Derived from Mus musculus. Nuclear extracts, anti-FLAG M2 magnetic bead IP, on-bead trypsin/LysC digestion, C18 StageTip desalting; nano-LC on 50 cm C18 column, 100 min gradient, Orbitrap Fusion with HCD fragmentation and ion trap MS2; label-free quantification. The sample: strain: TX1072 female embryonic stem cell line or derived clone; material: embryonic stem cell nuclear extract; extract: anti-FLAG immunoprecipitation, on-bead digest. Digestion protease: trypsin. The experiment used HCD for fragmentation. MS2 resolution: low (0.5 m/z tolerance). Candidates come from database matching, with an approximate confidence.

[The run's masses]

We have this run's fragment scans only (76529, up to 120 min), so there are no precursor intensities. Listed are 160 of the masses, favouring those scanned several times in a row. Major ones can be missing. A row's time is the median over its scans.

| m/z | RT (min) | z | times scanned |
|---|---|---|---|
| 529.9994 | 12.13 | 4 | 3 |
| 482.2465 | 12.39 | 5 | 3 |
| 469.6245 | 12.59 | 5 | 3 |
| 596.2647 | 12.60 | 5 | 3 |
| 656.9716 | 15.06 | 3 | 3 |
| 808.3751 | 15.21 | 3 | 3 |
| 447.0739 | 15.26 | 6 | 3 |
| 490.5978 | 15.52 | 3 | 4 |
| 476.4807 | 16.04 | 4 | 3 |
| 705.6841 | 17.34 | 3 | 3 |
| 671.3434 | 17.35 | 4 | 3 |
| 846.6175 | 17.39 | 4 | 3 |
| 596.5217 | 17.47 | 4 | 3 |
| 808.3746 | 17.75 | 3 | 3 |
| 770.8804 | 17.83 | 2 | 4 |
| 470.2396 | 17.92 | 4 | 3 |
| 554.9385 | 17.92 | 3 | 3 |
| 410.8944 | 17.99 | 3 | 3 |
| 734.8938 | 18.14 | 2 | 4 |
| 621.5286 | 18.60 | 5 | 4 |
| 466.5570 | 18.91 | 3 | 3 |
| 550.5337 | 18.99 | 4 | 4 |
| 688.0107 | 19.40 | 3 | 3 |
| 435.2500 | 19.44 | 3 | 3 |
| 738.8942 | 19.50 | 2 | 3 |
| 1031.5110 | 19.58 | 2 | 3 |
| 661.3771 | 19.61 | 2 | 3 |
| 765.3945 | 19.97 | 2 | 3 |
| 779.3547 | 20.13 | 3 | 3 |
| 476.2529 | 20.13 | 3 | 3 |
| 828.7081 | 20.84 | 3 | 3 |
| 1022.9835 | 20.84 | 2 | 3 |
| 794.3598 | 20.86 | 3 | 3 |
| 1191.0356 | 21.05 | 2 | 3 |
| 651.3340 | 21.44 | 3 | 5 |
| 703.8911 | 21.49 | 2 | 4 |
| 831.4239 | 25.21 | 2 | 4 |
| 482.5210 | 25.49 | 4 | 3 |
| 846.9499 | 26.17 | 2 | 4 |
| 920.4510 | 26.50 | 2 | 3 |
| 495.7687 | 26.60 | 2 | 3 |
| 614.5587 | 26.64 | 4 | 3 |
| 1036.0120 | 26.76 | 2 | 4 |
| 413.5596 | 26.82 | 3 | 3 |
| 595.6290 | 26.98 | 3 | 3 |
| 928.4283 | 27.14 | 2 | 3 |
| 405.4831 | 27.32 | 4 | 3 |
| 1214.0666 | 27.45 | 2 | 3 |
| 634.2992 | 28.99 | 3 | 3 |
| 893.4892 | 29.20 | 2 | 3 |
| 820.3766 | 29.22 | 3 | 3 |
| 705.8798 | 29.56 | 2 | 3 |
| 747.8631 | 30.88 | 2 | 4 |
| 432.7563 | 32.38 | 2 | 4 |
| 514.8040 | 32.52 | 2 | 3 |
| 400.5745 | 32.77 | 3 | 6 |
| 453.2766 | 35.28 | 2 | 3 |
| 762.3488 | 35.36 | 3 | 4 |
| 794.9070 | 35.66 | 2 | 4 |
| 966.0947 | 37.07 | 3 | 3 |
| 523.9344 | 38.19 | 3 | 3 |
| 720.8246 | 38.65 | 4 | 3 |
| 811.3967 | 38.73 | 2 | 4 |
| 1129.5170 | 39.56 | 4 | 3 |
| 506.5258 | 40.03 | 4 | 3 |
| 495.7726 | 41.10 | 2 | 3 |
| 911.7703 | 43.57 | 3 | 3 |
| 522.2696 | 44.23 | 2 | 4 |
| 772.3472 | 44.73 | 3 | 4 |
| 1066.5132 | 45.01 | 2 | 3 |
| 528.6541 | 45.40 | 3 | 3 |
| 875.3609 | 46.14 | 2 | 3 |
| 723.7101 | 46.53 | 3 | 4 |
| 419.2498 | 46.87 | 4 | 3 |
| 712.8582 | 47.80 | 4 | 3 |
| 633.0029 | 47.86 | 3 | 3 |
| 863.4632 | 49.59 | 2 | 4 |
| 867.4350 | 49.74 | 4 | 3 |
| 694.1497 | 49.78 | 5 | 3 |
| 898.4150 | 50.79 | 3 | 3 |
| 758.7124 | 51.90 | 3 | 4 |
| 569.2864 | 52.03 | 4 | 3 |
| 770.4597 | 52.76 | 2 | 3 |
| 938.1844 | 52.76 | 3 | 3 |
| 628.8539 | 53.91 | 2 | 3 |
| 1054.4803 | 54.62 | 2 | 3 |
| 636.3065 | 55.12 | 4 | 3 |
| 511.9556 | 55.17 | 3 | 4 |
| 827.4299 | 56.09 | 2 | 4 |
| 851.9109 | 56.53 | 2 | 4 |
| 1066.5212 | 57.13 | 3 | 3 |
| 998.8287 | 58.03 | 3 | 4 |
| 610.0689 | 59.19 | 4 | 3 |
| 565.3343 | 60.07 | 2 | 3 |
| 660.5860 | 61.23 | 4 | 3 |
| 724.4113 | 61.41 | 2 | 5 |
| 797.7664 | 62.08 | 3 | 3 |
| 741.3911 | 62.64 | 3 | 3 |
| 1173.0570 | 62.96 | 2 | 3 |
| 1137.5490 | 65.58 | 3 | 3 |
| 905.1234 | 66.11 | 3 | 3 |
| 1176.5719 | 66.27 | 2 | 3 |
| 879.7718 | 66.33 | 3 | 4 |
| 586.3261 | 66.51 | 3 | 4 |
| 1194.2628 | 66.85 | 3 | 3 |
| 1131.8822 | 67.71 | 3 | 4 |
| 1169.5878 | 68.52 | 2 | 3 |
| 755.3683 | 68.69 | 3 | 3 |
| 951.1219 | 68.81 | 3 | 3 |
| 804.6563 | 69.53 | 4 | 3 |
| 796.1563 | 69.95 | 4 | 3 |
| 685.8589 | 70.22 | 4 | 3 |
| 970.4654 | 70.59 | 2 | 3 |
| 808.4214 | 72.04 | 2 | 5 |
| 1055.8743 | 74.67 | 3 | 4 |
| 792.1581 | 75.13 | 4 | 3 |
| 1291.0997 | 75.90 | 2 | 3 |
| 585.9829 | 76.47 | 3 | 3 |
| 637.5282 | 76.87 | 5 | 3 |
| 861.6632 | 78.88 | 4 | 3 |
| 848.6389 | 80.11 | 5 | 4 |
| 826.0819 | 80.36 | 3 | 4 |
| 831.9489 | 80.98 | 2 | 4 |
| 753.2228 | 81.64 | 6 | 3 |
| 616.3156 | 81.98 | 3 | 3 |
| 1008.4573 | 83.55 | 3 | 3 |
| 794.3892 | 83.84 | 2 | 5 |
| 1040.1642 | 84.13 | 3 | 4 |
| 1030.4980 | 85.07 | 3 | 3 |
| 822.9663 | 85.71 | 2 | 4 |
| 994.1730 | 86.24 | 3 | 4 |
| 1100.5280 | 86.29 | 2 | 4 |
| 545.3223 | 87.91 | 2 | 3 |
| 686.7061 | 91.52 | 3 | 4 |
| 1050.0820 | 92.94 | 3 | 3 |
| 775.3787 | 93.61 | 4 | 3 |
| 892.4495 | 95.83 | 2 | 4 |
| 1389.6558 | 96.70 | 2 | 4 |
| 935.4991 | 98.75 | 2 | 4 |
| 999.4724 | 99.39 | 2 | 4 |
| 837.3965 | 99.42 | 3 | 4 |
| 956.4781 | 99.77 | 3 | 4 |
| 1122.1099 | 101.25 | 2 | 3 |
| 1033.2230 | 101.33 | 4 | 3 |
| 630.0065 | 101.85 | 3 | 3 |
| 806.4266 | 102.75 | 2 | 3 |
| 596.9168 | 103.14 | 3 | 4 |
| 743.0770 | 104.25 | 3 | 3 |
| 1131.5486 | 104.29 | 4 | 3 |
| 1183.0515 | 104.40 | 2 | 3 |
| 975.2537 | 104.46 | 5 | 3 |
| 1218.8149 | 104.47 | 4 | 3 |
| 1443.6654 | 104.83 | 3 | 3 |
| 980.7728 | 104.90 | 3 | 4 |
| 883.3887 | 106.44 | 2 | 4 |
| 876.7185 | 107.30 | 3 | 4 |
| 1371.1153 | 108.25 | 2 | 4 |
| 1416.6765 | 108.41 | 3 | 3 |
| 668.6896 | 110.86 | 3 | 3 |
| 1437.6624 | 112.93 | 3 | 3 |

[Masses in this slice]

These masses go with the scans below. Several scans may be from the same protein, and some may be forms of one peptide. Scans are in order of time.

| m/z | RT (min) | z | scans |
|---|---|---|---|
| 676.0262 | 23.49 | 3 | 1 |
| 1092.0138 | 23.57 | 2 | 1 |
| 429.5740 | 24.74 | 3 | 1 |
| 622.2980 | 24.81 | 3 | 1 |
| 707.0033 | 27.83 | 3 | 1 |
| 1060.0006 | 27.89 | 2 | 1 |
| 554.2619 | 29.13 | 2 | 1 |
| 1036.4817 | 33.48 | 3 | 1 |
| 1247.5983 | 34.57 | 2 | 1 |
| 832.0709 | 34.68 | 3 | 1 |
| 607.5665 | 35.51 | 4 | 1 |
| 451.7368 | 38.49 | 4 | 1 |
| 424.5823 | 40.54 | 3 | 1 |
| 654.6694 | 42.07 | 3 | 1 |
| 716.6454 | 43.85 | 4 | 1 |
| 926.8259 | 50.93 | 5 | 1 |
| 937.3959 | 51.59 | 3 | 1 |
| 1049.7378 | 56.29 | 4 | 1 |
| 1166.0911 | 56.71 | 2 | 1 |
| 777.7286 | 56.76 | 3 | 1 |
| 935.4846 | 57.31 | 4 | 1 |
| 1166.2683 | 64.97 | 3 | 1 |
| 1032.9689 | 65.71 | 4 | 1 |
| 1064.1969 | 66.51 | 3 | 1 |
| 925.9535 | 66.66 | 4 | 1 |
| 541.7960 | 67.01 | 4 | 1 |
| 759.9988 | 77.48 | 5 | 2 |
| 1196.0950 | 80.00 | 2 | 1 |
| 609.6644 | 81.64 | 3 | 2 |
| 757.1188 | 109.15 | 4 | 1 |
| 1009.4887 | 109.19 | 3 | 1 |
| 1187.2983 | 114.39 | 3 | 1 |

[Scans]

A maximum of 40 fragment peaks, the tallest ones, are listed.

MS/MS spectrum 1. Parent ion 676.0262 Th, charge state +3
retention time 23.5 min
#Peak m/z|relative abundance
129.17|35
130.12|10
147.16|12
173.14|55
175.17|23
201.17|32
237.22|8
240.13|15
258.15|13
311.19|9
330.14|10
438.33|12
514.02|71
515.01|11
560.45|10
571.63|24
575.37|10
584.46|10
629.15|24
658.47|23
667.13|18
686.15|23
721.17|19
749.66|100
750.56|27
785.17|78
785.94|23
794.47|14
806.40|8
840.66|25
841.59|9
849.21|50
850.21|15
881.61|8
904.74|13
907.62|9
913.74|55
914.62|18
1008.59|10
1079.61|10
Top candidate: SLEQAGALDDPNRGSLVKR [99%]
Source protein: Zinc finger and BTB domain containing 21 (Zbtb21, E9Q444)
Annotation:
  173.14 a2
  175.17 y1
  201.17 b2
  258.15 y4^2
  330.14 b3
  514.02 y9^2
  571.63 y10^2
  584.46 y5-18
  629.15 y11^2
  721.17 y13^2
  749.66 y14^2
  785.17 y15^2
  849.21 y16^2
  913.74 y17^2

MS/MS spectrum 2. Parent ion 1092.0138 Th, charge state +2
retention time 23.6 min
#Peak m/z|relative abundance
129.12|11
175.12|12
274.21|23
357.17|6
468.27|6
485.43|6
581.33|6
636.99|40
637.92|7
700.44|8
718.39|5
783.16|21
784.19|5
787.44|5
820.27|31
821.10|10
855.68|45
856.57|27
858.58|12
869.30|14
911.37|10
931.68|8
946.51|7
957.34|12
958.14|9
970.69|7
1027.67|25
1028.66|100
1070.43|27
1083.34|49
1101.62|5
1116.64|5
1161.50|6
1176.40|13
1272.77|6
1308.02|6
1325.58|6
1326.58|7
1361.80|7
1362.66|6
Top candidate: SFSASQSTDREEASPVTEVR [90%]
Source protein: Zinc finger and BTB domain containing 21 (Zbtb21, E9Q444)
Annotation:
  175.12 y1
  274.21 y2
  636.99 y11^2
  700.44 y6
  787.44 y7
  858.58 y8
  911.37 b9
  931.68 y17^2
  1083.34 precursor-18^2
  1116.64 y10
  1272.77 y11
  1325.58 b12

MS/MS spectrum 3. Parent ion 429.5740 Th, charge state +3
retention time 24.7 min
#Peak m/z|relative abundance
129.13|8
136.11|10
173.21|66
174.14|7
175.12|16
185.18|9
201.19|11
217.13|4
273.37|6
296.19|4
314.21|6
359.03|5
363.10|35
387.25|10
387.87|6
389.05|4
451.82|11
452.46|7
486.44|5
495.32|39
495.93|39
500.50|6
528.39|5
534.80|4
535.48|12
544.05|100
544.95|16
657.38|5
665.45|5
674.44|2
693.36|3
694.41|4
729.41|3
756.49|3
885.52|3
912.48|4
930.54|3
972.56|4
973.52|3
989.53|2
Top candidate: SLPSEVETLRR [99%]
Source protein: Centromere-associated protein E (Cenpe, Q6RT24)
Annotation:
  173.21 a2
  175.12 y1
  201.19 b2
  273.37 y4^2
  314.21 y2-17
  363.10 y9^3
  387.25 y6^2
  451.82 y7^2
  495.32 y8^2
  528.39 y4-17
  534.80 y9-18^2
  544.05 y9^2
  657.38 y5-17
  674.44 y5
  885.52 y7-17
  972.56 y8-17
  973.52 y8-17 isotope
  989.53 y8

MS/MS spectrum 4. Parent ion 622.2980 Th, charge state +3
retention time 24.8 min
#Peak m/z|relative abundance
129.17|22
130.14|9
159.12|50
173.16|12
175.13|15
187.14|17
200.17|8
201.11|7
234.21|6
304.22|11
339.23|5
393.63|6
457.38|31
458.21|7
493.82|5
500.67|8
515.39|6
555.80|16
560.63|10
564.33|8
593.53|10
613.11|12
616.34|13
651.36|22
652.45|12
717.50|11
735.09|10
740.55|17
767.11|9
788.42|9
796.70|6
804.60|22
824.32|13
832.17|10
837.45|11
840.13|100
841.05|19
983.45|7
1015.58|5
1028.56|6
Top candidate: SVAKERDELWSMEER [99%]
Source protein: Centromere-associated protein E (Cenpe, Q6RT24)
Annotation:
  159.12 immonium W
  175.13 y1
  187.14 b2
  304.22 y2
  393.63 b7^2
  515.39 b5
  560.63 y13^3
  564.33 y4
  593.53 y14^3
  616.34 precursor-18^3
  651.36 y5
  652.45 y5 isotope
  740.55 y11^2
  804.60 y12^2
  837.45 y6
  840.13 y13^2
  1028.56 b9

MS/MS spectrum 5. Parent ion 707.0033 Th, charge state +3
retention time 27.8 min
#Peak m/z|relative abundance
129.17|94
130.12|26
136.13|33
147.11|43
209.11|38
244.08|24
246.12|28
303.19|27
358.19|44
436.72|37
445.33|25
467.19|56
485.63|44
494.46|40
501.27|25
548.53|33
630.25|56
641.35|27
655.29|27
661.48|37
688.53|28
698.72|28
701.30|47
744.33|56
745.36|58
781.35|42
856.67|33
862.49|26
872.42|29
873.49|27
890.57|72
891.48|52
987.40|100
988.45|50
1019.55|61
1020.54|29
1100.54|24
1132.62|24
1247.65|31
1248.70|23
Top candidate: HAEEYNQDLENDLSSKVK [99%]
Source protein: Centromere-associated protein E (Cenpe, Q6RT24)
Annotation:
  129.17 y1-18
  136.13 immonium Y
  147.11 y1
  209.11 b2
  246.12 y2
  436.72 b7^2
  467.19 b4
  494.46 b8^2
  501.27 y9-18^2
  548.53 y5
  630.25 b5
  661.48 y6
  688.53 y12^2
  701.30 precursor-18^3
  744.33 b6
  745.36 y13^2
  872.42 b7
  890.57 y8
  987.40 b8
  988.45 b8 isotope
  1019.55 y9
  1020.54 y9 isotope
  1100.54 b9
  1132.62 y10
  1247.65 y11
  1248.70 y11 isotope

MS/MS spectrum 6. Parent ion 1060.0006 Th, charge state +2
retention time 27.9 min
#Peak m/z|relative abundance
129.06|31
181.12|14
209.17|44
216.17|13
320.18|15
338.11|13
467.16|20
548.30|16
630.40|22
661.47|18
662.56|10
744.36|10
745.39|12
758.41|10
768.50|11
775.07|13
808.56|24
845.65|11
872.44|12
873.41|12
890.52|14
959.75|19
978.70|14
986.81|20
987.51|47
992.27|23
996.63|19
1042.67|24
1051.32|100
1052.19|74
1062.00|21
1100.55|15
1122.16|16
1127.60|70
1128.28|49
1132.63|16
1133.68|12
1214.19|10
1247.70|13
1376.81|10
Same neutral mass as scan 5, in a different charge state and at about the same time. Shared peaks include scan 5's b8, b9, y5, y6, y8, y10, y11 and y13^2.
Top candidate: HAEEYNQDLENDLSSKVK [99%]
Source protein: Centromere-associated protein E (Cenpe, Q6RT24)
Annotation:
  129.06 y1-18
  181.12 a2
  209.17 b2
  320.18 b3-18
  338.11 b3
  467.16 b4
  548.30 y5
  630.40 b5
  661.47 y6
  662.56 y6 isotope
  744.36 b6
  745.39 y13^2
  758.41 y7-18
  872.44 b7
  890.52 y8
  987.51 b8
  1051.32 precursor-18^2
  1100.55 b9
  1132.63 y10
  1133.68 y10 isotope
  1247.70 y11

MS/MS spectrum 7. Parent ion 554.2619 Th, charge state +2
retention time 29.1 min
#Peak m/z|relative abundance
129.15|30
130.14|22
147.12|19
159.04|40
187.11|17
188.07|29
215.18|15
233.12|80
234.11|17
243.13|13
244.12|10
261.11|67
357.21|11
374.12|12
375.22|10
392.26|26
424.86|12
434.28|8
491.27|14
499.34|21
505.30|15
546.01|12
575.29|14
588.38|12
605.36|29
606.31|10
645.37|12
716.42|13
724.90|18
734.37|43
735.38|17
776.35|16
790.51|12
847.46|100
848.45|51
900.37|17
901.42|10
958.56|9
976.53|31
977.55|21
Top candidate: MELENVNMK [99%]
Source protein: Centromere-associated protein E (Cenpe, Q6RT24)
Annotation:
  129.15 y1-18
  147.12 y1
  233.12 a2
  243.13 b2-18
  261.11 b2
  357.21 b3-17
  374.12 b3
  392.26 y3
  491.27 y4
  605.36 y5
  606.31 y5 isotope
  716.42 b6
  734.37 y6
  735.38 y6 isotope
  847.46 y7
  848.45 y7 isotope
  976.53 y8
  977.55 y8 isotope

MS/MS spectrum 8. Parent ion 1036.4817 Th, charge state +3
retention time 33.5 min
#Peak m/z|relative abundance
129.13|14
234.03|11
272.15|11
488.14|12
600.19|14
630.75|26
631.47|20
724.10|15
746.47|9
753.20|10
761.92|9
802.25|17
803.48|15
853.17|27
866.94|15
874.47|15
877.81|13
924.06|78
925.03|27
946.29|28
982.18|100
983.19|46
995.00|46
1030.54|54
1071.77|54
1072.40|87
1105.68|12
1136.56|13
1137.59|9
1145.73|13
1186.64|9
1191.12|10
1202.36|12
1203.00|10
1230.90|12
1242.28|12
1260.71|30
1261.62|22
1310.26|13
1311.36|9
Top candidate: VGDTDGTGNLDGKKEDEDPQDGGSLASTLSK at M+1 [80%] / VGDTDGTGN[Deamidated]LDGKKEDEDPQDGGSLASTLSK [10%]
Either deamidation, or the instrument picked a heavier isotope.
Source protein: G patch domain-containing protein 8 (Gpatch8, A2A6A1)
Annotation, assuming the first:
  129.13 a2 or y1-18
  234.03 y2
  272.15 b3
  488.14 b5
  630.75 y13^2
  753.20 y15^2
  802.25 b16^2 or y23^3
  924.06 b18^2
  1030.54 precursor-18^3
  1136.56 y22-18^2
  1145.73 y22^2
  1203.00 y23^2
  1242.28 b25-18^2
  1260.71 y13
  1261.62 y13 isotope
  1310.26 y26^2

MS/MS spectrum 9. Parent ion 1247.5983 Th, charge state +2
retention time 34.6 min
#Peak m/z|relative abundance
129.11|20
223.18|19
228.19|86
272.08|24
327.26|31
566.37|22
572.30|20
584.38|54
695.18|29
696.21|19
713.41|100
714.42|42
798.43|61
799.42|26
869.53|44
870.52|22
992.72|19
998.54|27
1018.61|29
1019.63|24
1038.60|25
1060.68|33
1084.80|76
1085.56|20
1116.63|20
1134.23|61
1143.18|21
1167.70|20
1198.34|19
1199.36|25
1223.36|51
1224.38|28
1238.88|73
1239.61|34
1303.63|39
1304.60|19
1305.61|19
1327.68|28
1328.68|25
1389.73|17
Top candidate: VQVKEEPVEEAEEEAPEASAAPR [99%]
Source protein: Zinc finger and BTB domain containing 21 (Zbtb21, E9Q444)
Annotation:
  228.19 b2
  272.08 y2
  327.26 b3
  566.37 b5-18
  572.30 y6
  584.38 b5
  713.41 b6
  714.42 b6 isotope
  798.43 y8
  799.42 y8 isotope
  869.53 y9
  870.52 y9 isotope
  998.54 y10
  1038.60 b9
  1084.80 y20^2
  1134.23 y21^2
  1167.70 b10
  1198.34 y22^2
  1238.88 precursor-18^2
  1327.68 y13
  1328.68 y13 isotope

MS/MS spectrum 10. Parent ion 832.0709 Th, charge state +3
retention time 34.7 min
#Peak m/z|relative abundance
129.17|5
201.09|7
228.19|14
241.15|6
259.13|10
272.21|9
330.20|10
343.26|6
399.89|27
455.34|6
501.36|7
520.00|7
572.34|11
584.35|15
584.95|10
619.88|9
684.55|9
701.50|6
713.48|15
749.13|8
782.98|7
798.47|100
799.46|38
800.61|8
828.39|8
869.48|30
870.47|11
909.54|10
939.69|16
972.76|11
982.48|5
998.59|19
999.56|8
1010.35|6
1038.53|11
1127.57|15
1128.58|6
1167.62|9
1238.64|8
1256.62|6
The same neutral mass as scan 9, at another charge and at about the same time. Shared peaks include scan 9's b6, b9, b10, y2, y6, y8, y9 and y10.
Top candidate: VQVKEEPVEEAEEEAPEASAAPR [99%]
Source protein: Zinc finger and BTB domain containing 21 (Zbtb21, E9Q444)
Annotation:
  228.19 b2
  272.21 y2
  343.26 y3
  399.89 y8^2
  455.34 b4
  501.36 y5
  520.00 b9^2
  572.34 y6
  584.35 b5
  619.88 b11^2 or y12-18^2
  684.55 b12^2
  701.50 y7
  713.48 b6
  749.13 b13^2
  798.47 y8
  799.46 y8 isotope
  869.48 y9
  870.47 y9 isotope
  909.54 b8
  998.59 y10
  999.56 y10 isotope
  1038.53 b9
  1127.57 y11
  1128.58 y11 isotope
  1167.62 b10
  1238.64 b11
  1256.62 y12

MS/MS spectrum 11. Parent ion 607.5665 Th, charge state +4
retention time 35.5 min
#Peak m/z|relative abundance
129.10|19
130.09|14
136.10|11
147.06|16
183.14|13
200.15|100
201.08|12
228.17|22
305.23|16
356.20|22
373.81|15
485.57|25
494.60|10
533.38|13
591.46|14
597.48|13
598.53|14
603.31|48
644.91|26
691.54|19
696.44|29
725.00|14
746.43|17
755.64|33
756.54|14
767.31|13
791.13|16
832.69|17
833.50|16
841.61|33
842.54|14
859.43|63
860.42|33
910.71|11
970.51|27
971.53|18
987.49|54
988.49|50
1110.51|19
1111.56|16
Top candidate: VRPLNSREEELGEATHIYWK [90%]
Source protein: Centromere-associated protein E (Cenpe, Q6RT24)
Annotation:
  136.10 immonium Y
  147.06 y1
  228.17 a2
  305.23 y4^2
  373.81 y5^2
  591.46 y4-18
  603.31 precursor-18^4
  644.91 b17^3
  725.00 y18^3
  746.43 y5
  755.64 b13^2
  791.13 b14^2
  832.69 b15-18^2
  841.61 b15^2

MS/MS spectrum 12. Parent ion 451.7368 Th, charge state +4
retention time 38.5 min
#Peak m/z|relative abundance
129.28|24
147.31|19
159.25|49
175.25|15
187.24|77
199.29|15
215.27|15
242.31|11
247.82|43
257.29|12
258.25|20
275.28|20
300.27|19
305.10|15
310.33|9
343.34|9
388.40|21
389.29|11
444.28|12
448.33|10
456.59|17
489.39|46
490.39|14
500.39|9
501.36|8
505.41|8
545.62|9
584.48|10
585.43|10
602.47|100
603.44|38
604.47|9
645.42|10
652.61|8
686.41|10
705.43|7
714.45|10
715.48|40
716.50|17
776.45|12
Top candidate: ADLRETVDQMEQLKK [99%]
Source protein: Centromere-associated protein E (Cenpe, Q6RT24)
Annotation:
  147.31 y1
  159.25 a2
  187.24 b2
  257.29 y2-18
  258.25 y2-17
  275.28 y2
  300.27 b3
  388.40 y3
  585.43 b5
  645.42 y5
  686.41 b6
  776.45 y6

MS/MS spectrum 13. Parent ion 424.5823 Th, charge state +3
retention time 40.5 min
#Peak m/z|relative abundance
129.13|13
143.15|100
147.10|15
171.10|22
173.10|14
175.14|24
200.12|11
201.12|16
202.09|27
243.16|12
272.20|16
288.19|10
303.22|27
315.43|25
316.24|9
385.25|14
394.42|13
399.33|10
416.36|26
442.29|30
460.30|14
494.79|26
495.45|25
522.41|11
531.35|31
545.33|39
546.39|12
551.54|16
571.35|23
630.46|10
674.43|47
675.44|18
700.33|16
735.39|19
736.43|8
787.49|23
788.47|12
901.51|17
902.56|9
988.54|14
Top candidate: GLLSNLELEKR [98%]
Source protein: Centromere-associated protein E (Cenpe, Q6RT24)
Annotation:
  143.15 a2
  171.10 b2
  175.14 y1
  243.16 b5^2
  303.22 y2
  385.25 y6-18^2
  394.42 y6^2
  442.29 y7-18^2
  494.79 y8^2
  545.33 y4
  546.39 y4 isotope
  551.54 y9^2
  674.43 y5
  675.44 y5 isotope
  787.49 y6
  788.47 y6 isotope
  901.51 y7
  902.56 y7 isotope
  988.54 y8

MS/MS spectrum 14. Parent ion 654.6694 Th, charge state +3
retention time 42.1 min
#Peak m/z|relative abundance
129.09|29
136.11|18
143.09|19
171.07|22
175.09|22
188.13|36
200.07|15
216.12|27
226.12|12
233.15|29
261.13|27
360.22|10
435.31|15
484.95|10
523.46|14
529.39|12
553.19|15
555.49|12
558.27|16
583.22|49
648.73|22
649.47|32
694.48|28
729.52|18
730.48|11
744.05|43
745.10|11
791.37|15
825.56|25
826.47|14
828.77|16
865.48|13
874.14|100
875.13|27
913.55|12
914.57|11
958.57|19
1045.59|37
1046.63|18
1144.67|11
Top candidate: NTPYVNEVSNDEALLKR [99%]
Source protein: Centromere-associated protein E (Cenpe, Q6RT24)
Annotation:
  136.11 immonium Y
  175.09 y1
  188.13 a2
  216.12 b2
  523.46 y9^2
  529.39 y4
  558.27 b5-17
  583.22 y15^3
  648.73 precursor-18^3
  694.48 y12^2
  729.52 y6
  744.05 y13^2
  825.56 y14^2
  874.14 y15^2
  958.57 y8
  1045.59 y9
  1046.63 y9 isotope
  1144.67 y10

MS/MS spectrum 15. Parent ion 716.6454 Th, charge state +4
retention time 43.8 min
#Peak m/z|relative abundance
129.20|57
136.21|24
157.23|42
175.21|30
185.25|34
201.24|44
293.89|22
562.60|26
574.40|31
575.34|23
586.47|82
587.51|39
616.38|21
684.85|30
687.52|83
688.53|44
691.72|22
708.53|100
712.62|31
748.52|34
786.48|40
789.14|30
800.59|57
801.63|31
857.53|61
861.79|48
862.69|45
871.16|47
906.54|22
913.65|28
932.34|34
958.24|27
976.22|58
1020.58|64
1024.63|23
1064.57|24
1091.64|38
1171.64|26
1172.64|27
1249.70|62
Top candidate: TPSITPQQDRTAQASASPLILTPSVKR [90%]
Source protein: Rho GTPase-activating protein 11A (Arhgap11a, Q80Y19)
Annotation:
  157.23 y1-18
  175.21 y1
  293.89 y5^2
  562.60 y10^2
  586.47 y5
  587.51 y5 isotope
  684.85 y13^2
  687.52 y6
  688.53 y6 isotope
  748.52 b14^2
  789.14 y22^3
  800.59 y7
  801.63 y7 isotope
  913.65 y8
  976.22 b19^2

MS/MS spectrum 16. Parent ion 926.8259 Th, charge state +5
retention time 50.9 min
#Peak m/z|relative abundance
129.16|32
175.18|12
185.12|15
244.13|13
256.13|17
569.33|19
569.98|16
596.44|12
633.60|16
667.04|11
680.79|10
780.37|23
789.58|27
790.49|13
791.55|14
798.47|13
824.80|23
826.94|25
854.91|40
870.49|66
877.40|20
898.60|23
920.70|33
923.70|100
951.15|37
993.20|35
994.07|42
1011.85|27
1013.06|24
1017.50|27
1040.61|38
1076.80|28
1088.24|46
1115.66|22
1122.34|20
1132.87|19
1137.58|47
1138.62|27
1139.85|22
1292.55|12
Top candidate: FNEDRDFQGNHFDQYEEGHLEIEQASLDKPIESDNIGHR at M+1 [85%] / another sequence or form [15%]
Source protein: G patch domain-containing protein 8 (Gpatch8, A2A6A1)
Annotation:
  175.18 y1
  185.12 y3^2
  244.13 b2-18
  569.33 y10^2
  596.44 y5
  633.60 y11^2
  680.79 b11^2
  780.37 y7-18
  789.58 b19^3
  798.47 y7
  870.49 b21^3
  951.15 b23^3
  1017.50 b25^3
  1040.61 y9
  1122.34 b28^3
  1132.87 y20^2
  1137.58 y10
  1138.62 y10 isotope

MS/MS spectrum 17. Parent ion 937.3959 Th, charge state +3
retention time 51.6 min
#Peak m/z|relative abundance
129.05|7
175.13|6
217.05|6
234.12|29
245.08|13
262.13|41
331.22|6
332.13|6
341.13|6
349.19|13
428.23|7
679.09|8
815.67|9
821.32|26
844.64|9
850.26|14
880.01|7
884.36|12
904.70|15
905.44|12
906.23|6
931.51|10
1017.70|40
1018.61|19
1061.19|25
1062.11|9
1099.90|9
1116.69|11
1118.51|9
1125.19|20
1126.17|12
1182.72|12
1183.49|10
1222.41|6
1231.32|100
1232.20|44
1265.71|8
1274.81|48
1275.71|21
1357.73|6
Top candidate: NFSPDQSPEFAREADEECYSTQMK at M+1 [90%]
Source protein: Rho GTPase-activating protein 11A (Arhgap11a, Q80Y19)
Annotation:
  129.05 y1-18
  175.13 b3^2
  234.12 a2
  245.08 b2-17
  262.13 b2
  331.22 b3-18
  332.13 b3-17
  349.19 b3
  428.23 b4-18
  821.32 y21^3
  850.26 y22^3
  904.70 y15^2
  931.51 precursor-18^3
  1017.70 y17^2
  1061.19 y18^2
  1099.90 b19-18^2 or b19-17^2
  1118.51 y9
  1125.19 y19^2
  1182.72 y20^2
  1231.32 y21^2
  1265.71 y22-18^2
  1274.81 y22^2

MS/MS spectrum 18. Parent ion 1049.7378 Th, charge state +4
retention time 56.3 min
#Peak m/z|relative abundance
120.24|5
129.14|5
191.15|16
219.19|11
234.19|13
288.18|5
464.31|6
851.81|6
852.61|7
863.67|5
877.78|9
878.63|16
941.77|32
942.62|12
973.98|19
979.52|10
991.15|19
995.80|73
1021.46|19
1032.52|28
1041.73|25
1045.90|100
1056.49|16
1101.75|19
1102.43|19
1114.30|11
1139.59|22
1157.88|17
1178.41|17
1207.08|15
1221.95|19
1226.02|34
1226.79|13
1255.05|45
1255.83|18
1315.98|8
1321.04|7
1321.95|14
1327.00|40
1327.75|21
Top candidate: AFSESGSDLHMVINHEQSSVTNTGEEVEFRDVTVTESK [90%]
Source protein: Rho GTPase-activating protein 11A (Arhgap11a, Q80Y19)
Annotation:
  120.24 immonium F
  129.14 y1-18
  191.15 a2
  219.19 b2
  234.19 y2
  288.18 b3-18
  464.31 y4
  851.81 y23-18^3
  877.78 b16^2
  878.63 y8
  941.77 y25^3 or b17^2
  979.52 y26^3
  1021.46 y18^2
  1101.75 y29^3
  1114.30 y20^2
  1157.88 y21^2
  1178.41 b32^3
  1221.95 y22^2
  1226.02 y33^3
  1255.05 y34^3
  1321.95 b36^3
  1327.00 y36^3

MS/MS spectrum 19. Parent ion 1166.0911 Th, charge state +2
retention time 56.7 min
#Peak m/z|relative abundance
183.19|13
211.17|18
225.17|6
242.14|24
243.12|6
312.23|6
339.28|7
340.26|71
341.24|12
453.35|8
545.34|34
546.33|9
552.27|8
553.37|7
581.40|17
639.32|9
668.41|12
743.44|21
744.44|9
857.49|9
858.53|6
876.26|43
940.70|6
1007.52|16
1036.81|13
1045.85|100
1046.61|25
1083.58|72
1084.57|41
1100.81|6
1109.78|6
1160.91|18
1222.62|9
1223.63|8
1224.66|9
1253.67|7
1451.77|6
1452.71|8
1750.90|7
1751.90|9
Top candidate: IQPLEPDSPTGLPENPTPATEK [99%]
Source protein: Zinc finger and BTB domain containing 21 (Zbtb21, E9Q444)
Annotation:
  225.17 b2-17
  242.14 b2
  339.28 b3
  545.34 y5
  546.33 y5 isotope
  581.40 b5
  743.44 y7
  744.44 y7 isotope
  857.49 y8
  858.53 y8 isotope
  876.26 y17^2
  940.70 y18^2
  1036.81 y20-18^2
  1045.85 y20^2
  1083.58 y10
  1084.57 y10 isotope
  1100.81 y21-18^2
  1109.78 y21^2
  1253.67 y12
  1451.77 y14
  1750.90 y17
  1751.90 y17 isotope

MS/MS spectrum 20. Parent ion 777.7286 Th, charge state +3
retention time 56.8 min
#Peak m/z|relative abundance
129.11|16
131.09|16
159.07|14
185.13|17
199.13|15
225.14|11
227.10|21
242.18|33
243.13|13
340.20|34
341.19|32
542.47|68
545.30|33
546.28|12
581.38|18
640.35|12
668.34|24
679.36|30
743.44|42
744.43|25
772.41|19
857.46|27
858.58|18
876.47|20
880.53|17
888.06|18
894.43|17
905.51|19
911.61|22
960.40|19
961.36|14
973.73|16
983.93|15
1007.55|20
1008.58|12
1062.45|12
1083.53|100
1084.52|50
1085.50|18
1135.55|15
Same neutral mass as scan 19, in a different charge state and at about the same time. Recurring here: scan 19's b2, b5, y5, y7, y8 and y10.
Top candidate: IQPLEPDSPTGLPENPTPATEK [90%]
Source protein: Zinc finger and BTB domain containing 21 (Zbtb21, E9Q444)
Annotation:
  129.11 y1-18
  242.18 b2
  542.47 y10^2
  545.30 y5
  546.28 y5 isotope
  581.38 b5
  743.44 y7
  744.43 y7 isotope
  857.46 y8
  858.58 y8 isotope
  880.53 b8
  894.43 b17^2
  960.40 b9-17
  961.36 b9-17 isotope
  1083.53 y10
  1084.52 y10 isotope
  1135.55 b11

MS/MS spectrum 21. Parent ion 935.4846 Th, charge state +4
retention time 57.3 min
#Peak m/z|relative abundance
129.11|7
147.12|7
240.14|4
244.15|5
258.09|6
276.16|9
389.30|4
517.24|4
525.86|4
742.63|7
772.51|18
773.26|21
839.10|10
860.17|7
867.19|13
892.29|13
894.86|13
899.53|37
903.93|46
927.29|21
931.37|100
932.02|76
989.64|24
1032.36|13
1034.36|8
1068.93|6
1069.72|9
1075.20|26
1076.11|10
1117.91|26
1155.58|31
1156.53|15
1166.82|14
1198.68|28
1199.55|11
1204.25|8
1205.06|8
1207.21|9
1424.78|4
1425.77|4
Top candidate: SRGPIQSSGPTIQDYLNRPRPTWEEVKEQLEK [90%]
Source protein: Protein FAM133B (Fam133b, Q9CVI2)
Annotation:
  129.11 y1-18
  147.12 y1
  244.15 b2
  258.09 y2-18
  276.16 y2
  389.30 y3
  517.24 y4
  772.51 y18^3
  931.37 precursor-18^4
  1034.36 y26^3 or b19^2
  1075.20 b28^3
  1117.91 b29^3
  1155.58 b30^3
  1198.68 b31^3
  1424.78 b14
  1425.77 b14 isotope

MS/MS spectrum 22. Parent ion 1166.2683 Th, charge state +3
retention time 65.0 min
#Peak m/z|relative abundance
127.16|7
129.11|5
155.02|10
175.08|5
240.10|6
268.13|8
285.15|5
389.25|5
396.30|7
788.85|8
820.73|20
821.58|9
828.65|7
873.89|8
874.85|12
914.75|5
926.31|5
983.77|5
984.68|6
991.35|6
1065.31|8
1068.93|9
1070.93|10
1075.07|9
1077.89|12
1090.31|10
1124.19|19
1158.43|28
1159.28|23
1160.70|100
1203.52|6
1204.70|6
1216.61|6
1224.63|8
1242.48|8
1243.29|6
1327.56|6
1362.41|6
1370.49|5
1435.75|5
Top candidate: GPIQSSGPTIQDYLNRPRPTWEEVKEQLEK at M+1 [65%] / GPIQSSGPTIQDYLN[Deamidated]RPRPTWEEVKEQLEK [5%] / GPIQSSGPTIQDYLNRPRPTWEEVKEQ[Deamidated]LEK [5%] / another sequence or form [25%]
Source protein: Protein FAM133B (Fam133b, Q9CVI2), if the peptide is right
Annotation, assuming the first:
  127.16 a2
  129.11 y1-18
  155.02 b2
  240.10 a3
  268.13 b3
  389.25 y3
  396.30 b4
  984.68 y8-18
  991.35 b18^2
  1070.93 y27-18^3
  1090.31 b20^2
  1158.43 y18^2

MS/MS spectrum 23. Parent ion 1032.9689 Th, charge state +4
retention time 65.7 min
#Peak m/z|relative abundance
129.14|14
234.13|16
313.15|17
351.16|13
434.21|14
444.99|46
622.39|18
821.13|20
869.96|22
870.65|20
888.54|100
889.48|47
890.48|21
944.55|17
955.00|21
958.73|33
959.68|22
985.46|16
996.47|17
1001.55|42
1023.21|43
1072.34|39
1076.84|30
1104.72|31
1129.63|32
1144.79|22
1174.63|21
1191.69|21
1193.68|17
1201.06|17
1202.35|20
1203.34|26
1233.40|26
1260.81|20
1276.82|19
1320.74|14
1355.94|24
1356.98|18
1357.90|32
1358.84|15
Top candidate: VNHVATPKEDTAFSDSSEQVNFDSEDSSCLPEDLSLSK at M+1 [80%] / VNHVATPKEDTAFSDSSEQ[Deamidated]VNFDSEDSSCLPEDLSLSK [5%] / another sequence or form [15%]
Either deamidation, or the instrument picked a heavier isotope.
Source protein: Zinc finger and BTB domain containing 21 (Zbtb21, E9Q444)
Annotation, assuming the first:
  129.14 y1-18
  234.13 y2
  351.16 b3
  434.21 y4
  444.99 y8^2
  622.39 b6
  870.65 y8-18
  888.54 y8
  889.48 y8 isotope
  958.73 b18^2
  1001.55 y9
  1072.34 b20^2
  1104.72 y10
  1174.63 b11-18 or y11-17
  1191.69 y11
  1193.68 b22-18^2

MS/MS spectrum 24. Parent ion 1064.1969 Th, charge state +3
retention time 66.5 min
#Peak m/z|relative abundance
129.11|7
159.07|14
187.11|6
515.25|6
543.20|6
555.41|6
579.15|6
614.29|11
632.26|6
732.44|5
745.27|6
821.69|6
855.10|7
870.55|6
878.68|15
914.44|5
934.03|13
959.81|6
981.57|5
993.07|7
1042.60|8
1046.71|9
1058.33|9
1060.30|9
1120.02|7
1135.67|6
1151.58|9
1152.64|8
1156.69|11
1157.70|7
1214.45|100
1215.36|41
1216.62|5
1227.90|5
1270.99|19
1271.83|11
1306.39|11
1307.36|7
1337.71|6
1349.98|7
Top candidate: SVSCDSALPSCVQNTSKGPTAPLITSGLEAQK at M+1 [80%] / SVSCDSALPSCVQN[Deamidated]TSKGPTAPLITSGLEAQK [10%] / another sequence or form [10%]
Either deamidation, or the instrument picked a heavier isotope.
Source protein: Rho GTPase-activating protein 11A (Arhgap11a, Q80Y19)
Annotation, assuming the first:
  129.11 y1-18
  159.07 a2
  187.11 b2
  579.15 b6
  614.29 y12^2
  632.26 b7-18
  732.44 y7
  745.27 b8-18
  1042.60 y10-17
  1156.69 y11
  1157.70 y11 isotope
  1214.45 y24^2
  1227.90 y12
  1270.99 y25^2
  1306.39 y26^2

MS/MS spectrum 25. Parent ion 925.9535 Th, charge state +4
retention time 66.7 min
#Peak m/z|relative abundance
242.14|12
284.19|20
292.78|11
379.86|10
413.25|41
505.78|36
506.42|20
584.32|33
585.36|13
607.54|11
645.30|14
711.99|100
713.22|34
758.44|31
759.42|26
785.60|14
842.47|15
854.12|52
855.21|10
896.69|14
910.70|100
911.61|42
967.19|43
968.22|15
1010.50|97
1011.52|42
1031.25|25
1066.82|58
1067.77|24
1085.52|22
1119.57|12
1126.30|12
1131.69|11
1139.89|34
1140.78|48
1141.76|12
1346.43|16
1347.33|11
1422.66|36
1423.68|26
Top candidate: VECEGLHSETPKADPLILQAFPGEEPAEEPQSPR [90%]
Source protein: Rho GTPase-activating protein 11A (Arhgap11a, Q80Y19)
Annotation:
  292.78 y5^2
  505.78 y9^2
  584.32 y5
  585.36 y5 isotope
  607.54 b17^3
  645.30 b18^3
  711.99 y13^2
  785.60 y14^2
  842.47 y7
  854.12 b16^2
  910.70 b17^2
  967.19 b18^2
  1010.50 y9
  1011.52 y9 isotope
  1031.25 b19^2
  1066.82 b20^2
  1085.52 b10
  1139.89 b21^2 or y10
  1346.43 b25^2
  1422.66 y13

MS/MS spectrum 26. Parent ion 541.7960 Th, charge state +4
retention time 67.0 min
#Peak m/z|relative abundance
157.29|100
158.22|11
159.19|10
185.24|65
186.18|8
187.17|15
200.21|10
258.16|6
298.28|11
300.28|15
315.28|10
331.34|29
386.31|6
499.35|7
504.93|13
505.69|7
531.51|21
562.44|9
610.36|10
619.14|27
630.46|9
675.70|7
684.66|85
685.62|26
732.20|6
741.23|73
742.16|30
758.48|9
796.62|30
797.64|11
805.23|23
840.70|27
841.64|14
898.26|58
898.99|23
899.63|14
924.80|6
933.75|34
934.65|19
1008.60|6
Top candidate: ALLADAQIMLDHLKNNAPSK at M+1 [90%]
Source protein: Unconventional myosin-XVIIIa (Myo18a, Q9JMH9)
Annotation:
  157.29 a2
  185.24 b2
  298.28 b3
  331.34 y3
  499.35 y5-17
  504.93 y9^2
  562.44 y10^2
  619.14 y11^2
  630.46 y6
  675.70 y12-18^2
  684.66 y12^2
  732.20 y13-18^2
  741.23 y13^2
  758.48 y7
  796.62 b8
  797.64 b8 isotope
  805.23 y14^2
  840.70 y15^2
  898.26 y16^2
  899.63 a9
  924.80 y17-18^2
  933.75 y17^2
  1008.60 y9

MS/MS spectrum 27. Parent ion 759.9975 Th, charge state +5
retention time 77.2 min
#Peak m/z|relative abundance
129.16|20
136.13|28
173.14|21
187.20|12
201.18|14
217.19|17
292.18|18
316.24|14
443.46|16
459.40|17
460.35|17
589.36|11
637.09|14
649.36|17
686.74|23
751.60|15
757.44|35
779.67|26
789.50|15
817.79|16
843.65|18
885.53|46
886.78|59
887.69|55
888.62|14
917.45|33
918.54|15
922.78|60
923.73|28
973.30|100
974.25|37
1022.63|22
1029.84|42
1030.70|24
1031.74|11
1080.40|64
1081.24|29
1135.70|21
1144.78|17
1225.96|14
Top candidate: SLKETTEQLSEVYQTLTASQSVVHLHPTVQPSTR at M+1 [90%] / SLKETTEQLSEVYQTLTASQ[Deamidated]SVVHLHPTVQPSTR [5%]
Either deamidation, or the instrument picked a heavier isotope.
Source protein: Centromere-associated protein E (Cenpe, Q6RT24)
Annotation, assuming the first:
  136.13 immonium Y
  201.18 b2
  443.46 y8^2
  459.40 b8^2
  460.35 y4
  637.09 y11^2
  649.36 y18^3
  686.74 y12^2 or y19^3
  779.67 y14^2
  789.50 b7
  817.79 y22^3
  843.65 y15^2
  885.53 y8
  917.45 b8
  918.54 b8 isotope
  922.78 y17^2
  973.30 y18^2
  1022.63 y9
  1029.84 y19^2
  1080.40 y20^2
  1135.70 y10
  1225.96 y22^2

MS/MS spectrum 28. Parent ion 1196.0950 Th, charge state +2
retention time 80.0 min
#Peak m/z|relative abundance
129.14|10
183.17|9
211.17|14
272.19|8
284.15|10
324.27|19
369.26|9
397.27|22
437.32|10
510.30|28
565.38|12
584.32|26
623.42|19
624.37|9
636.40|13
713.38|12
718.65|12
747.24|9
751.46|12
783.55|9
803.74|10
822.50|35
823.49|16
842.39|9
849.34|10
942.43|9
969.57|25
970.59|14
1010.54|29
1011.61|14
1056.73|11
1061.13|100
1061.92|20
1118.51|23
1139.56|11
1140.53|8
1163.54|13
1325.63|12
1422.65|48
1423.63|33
Compared with scan 25, this peptide measures about 1309.61 Da lighter. Shared peaks include scan 25's y5, y7, y9 and y13.
Top candidate: ADPLILQAFPGEEPAEEPQSPR [99%]
Source protein: Rho GTPase-activating protein 11A (Arhgap11a, Q80Y19)
Annotation:
  272.19 y2
  284.15 b3
  369.26 a4
  397.27 b4
  510.30 b5
  584.32 y5
  623.42 b6
  624.37 b6 isotope
  713.38 y6
  751.46 b7
  822.50 b8
  823.49 b8 isotope
  842.39 y7
  969.57 b9
  970.59 b9 isotope
  1010.54 y9
  1011.61 y9 isotope
  1139.56 y10
  1140.53 y10 isotope
  1325.63 y12
  1422.65 y13
  1423.63 y13 isotope

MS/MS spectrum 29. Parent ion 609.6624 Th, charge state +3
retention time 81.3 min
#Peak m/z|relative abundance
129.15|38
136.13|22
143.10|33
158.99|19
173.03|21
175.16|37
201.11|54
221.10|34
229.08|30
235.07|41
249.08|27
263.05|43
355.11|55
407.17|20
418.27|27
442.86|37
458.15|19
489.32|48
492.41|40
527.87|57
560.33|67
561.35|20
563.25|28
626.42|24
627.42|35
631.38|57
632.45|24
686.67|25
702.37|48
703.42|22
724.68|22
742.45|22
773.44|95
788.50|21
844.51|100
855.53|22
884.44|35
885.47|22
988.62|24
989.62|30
Top candidate: VTVGGDAAAAAVAAAAAAAATR [99%]
Source protein: Zinc finger and BTB domain containing 21 (Zbtb21, E9Q444)
Annotation:
  175.16 y1
  201.11 b2
  418.27 y4
  442.86 b11^2
  489.32 y5
  492.41 b12^2
  527.87 b13^2
  560.33 y6
  561.35 y6 isotope
  563.25 b14^2
  631.38 y7
  632.45 y7 isotope
  702.37 y8
  703.42 y8 isotope
  742.45 b9
  773.44 y9
  844.51 y10
  855.53 y21-18^2
  884.44 b11
  885.47 b11 isotope

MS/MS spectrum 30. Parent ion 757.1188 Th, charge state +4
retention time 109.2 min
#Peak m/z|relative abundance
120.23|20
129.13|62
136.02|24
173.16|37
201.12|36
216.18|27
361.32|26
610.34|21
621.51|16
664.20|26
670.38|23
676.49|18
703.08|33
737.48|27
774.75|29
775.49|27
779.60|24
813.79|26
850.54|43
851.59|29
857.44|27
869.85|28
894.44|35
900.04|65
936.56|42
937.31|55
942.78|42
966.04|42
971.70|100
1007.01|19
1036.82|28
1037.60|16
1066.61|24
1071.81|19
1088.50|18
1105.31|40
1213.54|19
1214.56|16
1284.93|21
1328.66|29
Top candidate: LSQEMDLHIEEMLKDFSENDFLTIK [99%]
Source protein: Centromere-associated protein E (Cenpe, Q6RT24)
Annotation:
  120.23 immonium F
  129.13 y1-18
  173.16 a2
  201.12 b2
  361.32 y3
  621.51 y5
  737.48 y18^3
  774.75 y19^3
  850.54 y7
  851.59 y7 isotope
  900.04 y22^3
  936.56 b8-18 or y23-18^3
  942.78 y23^3
  971.70 y24^3 or b16-18^2
  1036.82 y17^2
  1066.61 y9
  1088.50 b18^2
  1105.31 y18^2
  1213.54 y10
  1214.56 y10 isotope
  1284.93 y21^2
  1328.66 y11

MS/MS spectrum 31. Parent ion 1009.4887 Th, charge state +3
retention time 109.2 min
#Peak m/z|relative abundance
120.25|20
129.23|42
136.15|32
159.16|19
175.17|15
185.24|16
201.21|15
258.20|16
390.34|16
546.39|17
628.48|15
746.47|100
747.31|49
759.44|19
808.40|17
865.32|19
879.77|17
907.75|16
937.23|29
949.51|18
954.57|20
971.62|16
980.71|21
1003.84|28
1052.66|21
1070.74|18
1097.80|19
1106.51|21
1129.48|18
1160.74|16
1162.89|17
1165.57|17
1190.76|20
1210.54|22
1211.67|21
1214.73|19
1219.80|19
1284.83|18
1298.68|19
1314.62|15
Top candidate: LSQEMDLHIEEMLKDFSENDFLTIK at M+1 [30%] / LSQEMDLHIEEMLKDFSEN[Deamidated]DFLTIK [15%] / another sequence or form [55%]
Either deamidation, or the instrument picked a heavier isotope.
Source protein: Centromere-associated protein E (Cenpe, Q6RT24), if the peptide is right
Annotation, assuming the first:
  120.25 immonium F
  129.23 y1-18
  201.21 b2
  954.57 b8
  980.71 b16^2
  1284.83 y21^2

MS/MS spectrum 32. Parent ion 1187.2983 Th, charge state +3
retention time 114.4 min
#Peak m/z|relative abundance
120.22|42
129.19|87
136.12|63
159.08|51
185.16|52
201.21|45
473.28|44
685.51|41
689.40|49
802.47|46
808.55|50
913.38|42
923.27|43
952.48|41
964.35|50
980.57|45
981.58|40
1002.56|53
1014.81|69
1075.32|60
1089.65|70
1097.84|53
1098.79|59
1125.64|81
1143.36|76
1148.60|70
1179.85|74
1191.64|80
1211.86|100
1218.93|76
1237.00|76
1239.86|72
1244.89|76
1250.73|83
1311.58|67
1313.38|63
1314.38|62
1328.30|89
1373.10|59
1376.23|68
Top candidate: no reliable match

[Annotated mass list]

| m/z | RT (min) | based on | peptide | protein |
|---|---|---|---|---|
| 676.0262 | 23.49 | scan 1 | SLEQAGALDDPNRGSLVKR | Zbtb21 |
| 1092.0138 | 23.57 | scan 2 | SFSASQSTDREEASPVTEVR | Zbtb21 |
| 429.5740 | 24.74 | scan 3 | SLPSEVETLRR | Cenpe |
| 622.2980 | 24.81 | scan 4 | SVAKERDELWSMEER | Cenpe |
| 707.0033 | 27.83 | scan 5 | HAEEYNQDLENDLSSKVK | Cenpe |
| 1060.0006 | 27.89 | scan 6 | HAEEYNQDLENDLSSKVK | Cenpe |
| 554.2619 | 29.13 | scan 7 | MELENVNMK | Cenpe |
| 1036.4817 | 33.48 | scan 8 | VGDTDGTGNLDGKKEDEDPQDGGSLASTLSK at M+1 (uncertain) | Gpatch8 |
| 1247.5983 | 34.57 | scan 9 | VQVKEEPVEEAEEEAPEASAAPR | Zbtb21 |
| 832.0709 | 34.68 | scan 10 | VQVKEEPVEEAEEEAPEASAAPR | Zbtb21 |
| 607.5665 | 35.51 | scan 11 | VRPLNSREEELGEATHIYWK | Cenpe |
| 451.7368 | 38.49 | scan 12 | ADLRETVDQMEQLKK | Cenpe |
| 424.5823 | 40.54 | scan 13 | GLLSNLELEKR | Cenpe |
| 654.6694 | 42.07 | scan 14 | NTPYVNEVSNDEALLKR | Cenpe |
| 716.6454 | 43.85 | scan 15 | TPSITPQQDRTAQASASPLILTPSVKR | Arhgap11a |
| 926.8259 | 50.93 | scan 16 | FNEDRDFQGNHFDQYEEGHLEIEQASLDKPIESDNIGHR at M+1 | Gpatch8 |
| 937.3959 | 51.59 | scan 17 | NFSPDQSPEFAREADEECYSTQMK at M+1 | Arhgap11a |
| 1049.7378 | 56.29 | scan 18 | AFSESGSDLHMVINHEQSSVTNTGEEVEFRDVTVTESK | Arhgap11a |
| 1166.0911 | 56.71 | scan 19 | IQPLEPDSPTGLPENPTPATEK | Zbtb21 |
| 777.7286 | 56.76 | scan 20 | IQPLEPDSPTGLPENPTPATEK | Zbtb21 |
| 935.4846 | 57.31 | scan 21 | SRGPIQSSGPTIQDYLNRPRPTWEEVKEQLEK | Fam133b |
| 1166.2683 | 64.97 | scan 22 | GPIQSSGPTIQDYLNRPRPTWEEVKEQLEK at M+1 (uncertain) | Fam133b, if the peptide is right |
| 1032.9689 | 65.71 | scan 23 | VNHVATPKEDTAFSDSSEQVNFDSEDSSCLPEDLSLSK at M+1 (uncertain) | Zbtb21 |
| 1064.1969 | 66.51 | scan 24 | SVSCDSALPSCVQNTSKGPTAPLITSGLEAQK at M+1 (uncertain) | Arhgap11a |
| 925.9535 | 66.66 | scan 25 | VECEGLHSETPKADPLILQAFPGEEPAEEPQSPR | Arhgap11a |
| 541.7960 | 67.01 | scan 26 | ALLADAQIMLDHLKNNAPSK at M+1 | Myo18a |
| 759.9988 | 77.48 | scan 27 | SLKETTEQLSEVYQTLTASQSVVHLHPTVQPSTR at M+1 | Cenpe |
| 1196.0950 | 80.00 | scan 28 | ADPLILQAFPGEEPAEEPQSPR | Arhgap11a |
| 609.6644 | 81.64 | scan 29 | VTVGGDAAAAAVAAAAAAAATR | Zbtb21 |
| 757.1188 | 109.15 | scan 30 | LSQEMDLHIEEMLKDFSENDFLTIK | Cenpe |
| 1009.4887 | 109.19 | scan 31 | LSQEMDLHIEEMLKDFSENDFLTIK at M+1 (only a guess) | Cenpe, if the peptide is right |
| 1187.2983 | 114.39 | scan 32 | not assigned | - |

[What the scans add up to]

- Scans 1, 2, 9, 10, 19, 20, 23 and 29: 6 peptides of Zinc finger and BTB domain containing 21 (Zbtb21, E9Q444). These scans cover residues 247-265, 437-456, 474-495, 863-900, 904-926 and 1024-1045 of its 1094 residues.
- Scans 3, 4, 5, 6, 7, 11, 12, 13, 14, 27 and 30: 10 peptides of Centromere-associated protein E (Cenpe, Q6RT24). These scans cover residues 13-32, 331-347, 568-585, 711-721, 751-761, 1584-1598, 1685-1699, 1804-1812, 2066-2090 and 2169-2202 of its 2474 residues. Scan 31 may belong here too.
- Scans 8 and 16: 2 peptides of G patch domain-containing protein 8 (Gpatch8, A2A6A1). These scans cover residues 8-46 and 346-376 of its 1505 residues.
- Scans 15, 17, 18, 24, 25 and 28: 6 peptides of Rho GTPase-activating protein 11A (Arhgap11a, Q80Y19). These scans cover residues 301-327, 598-635, 653-710 and 845-876 of its 987 residues.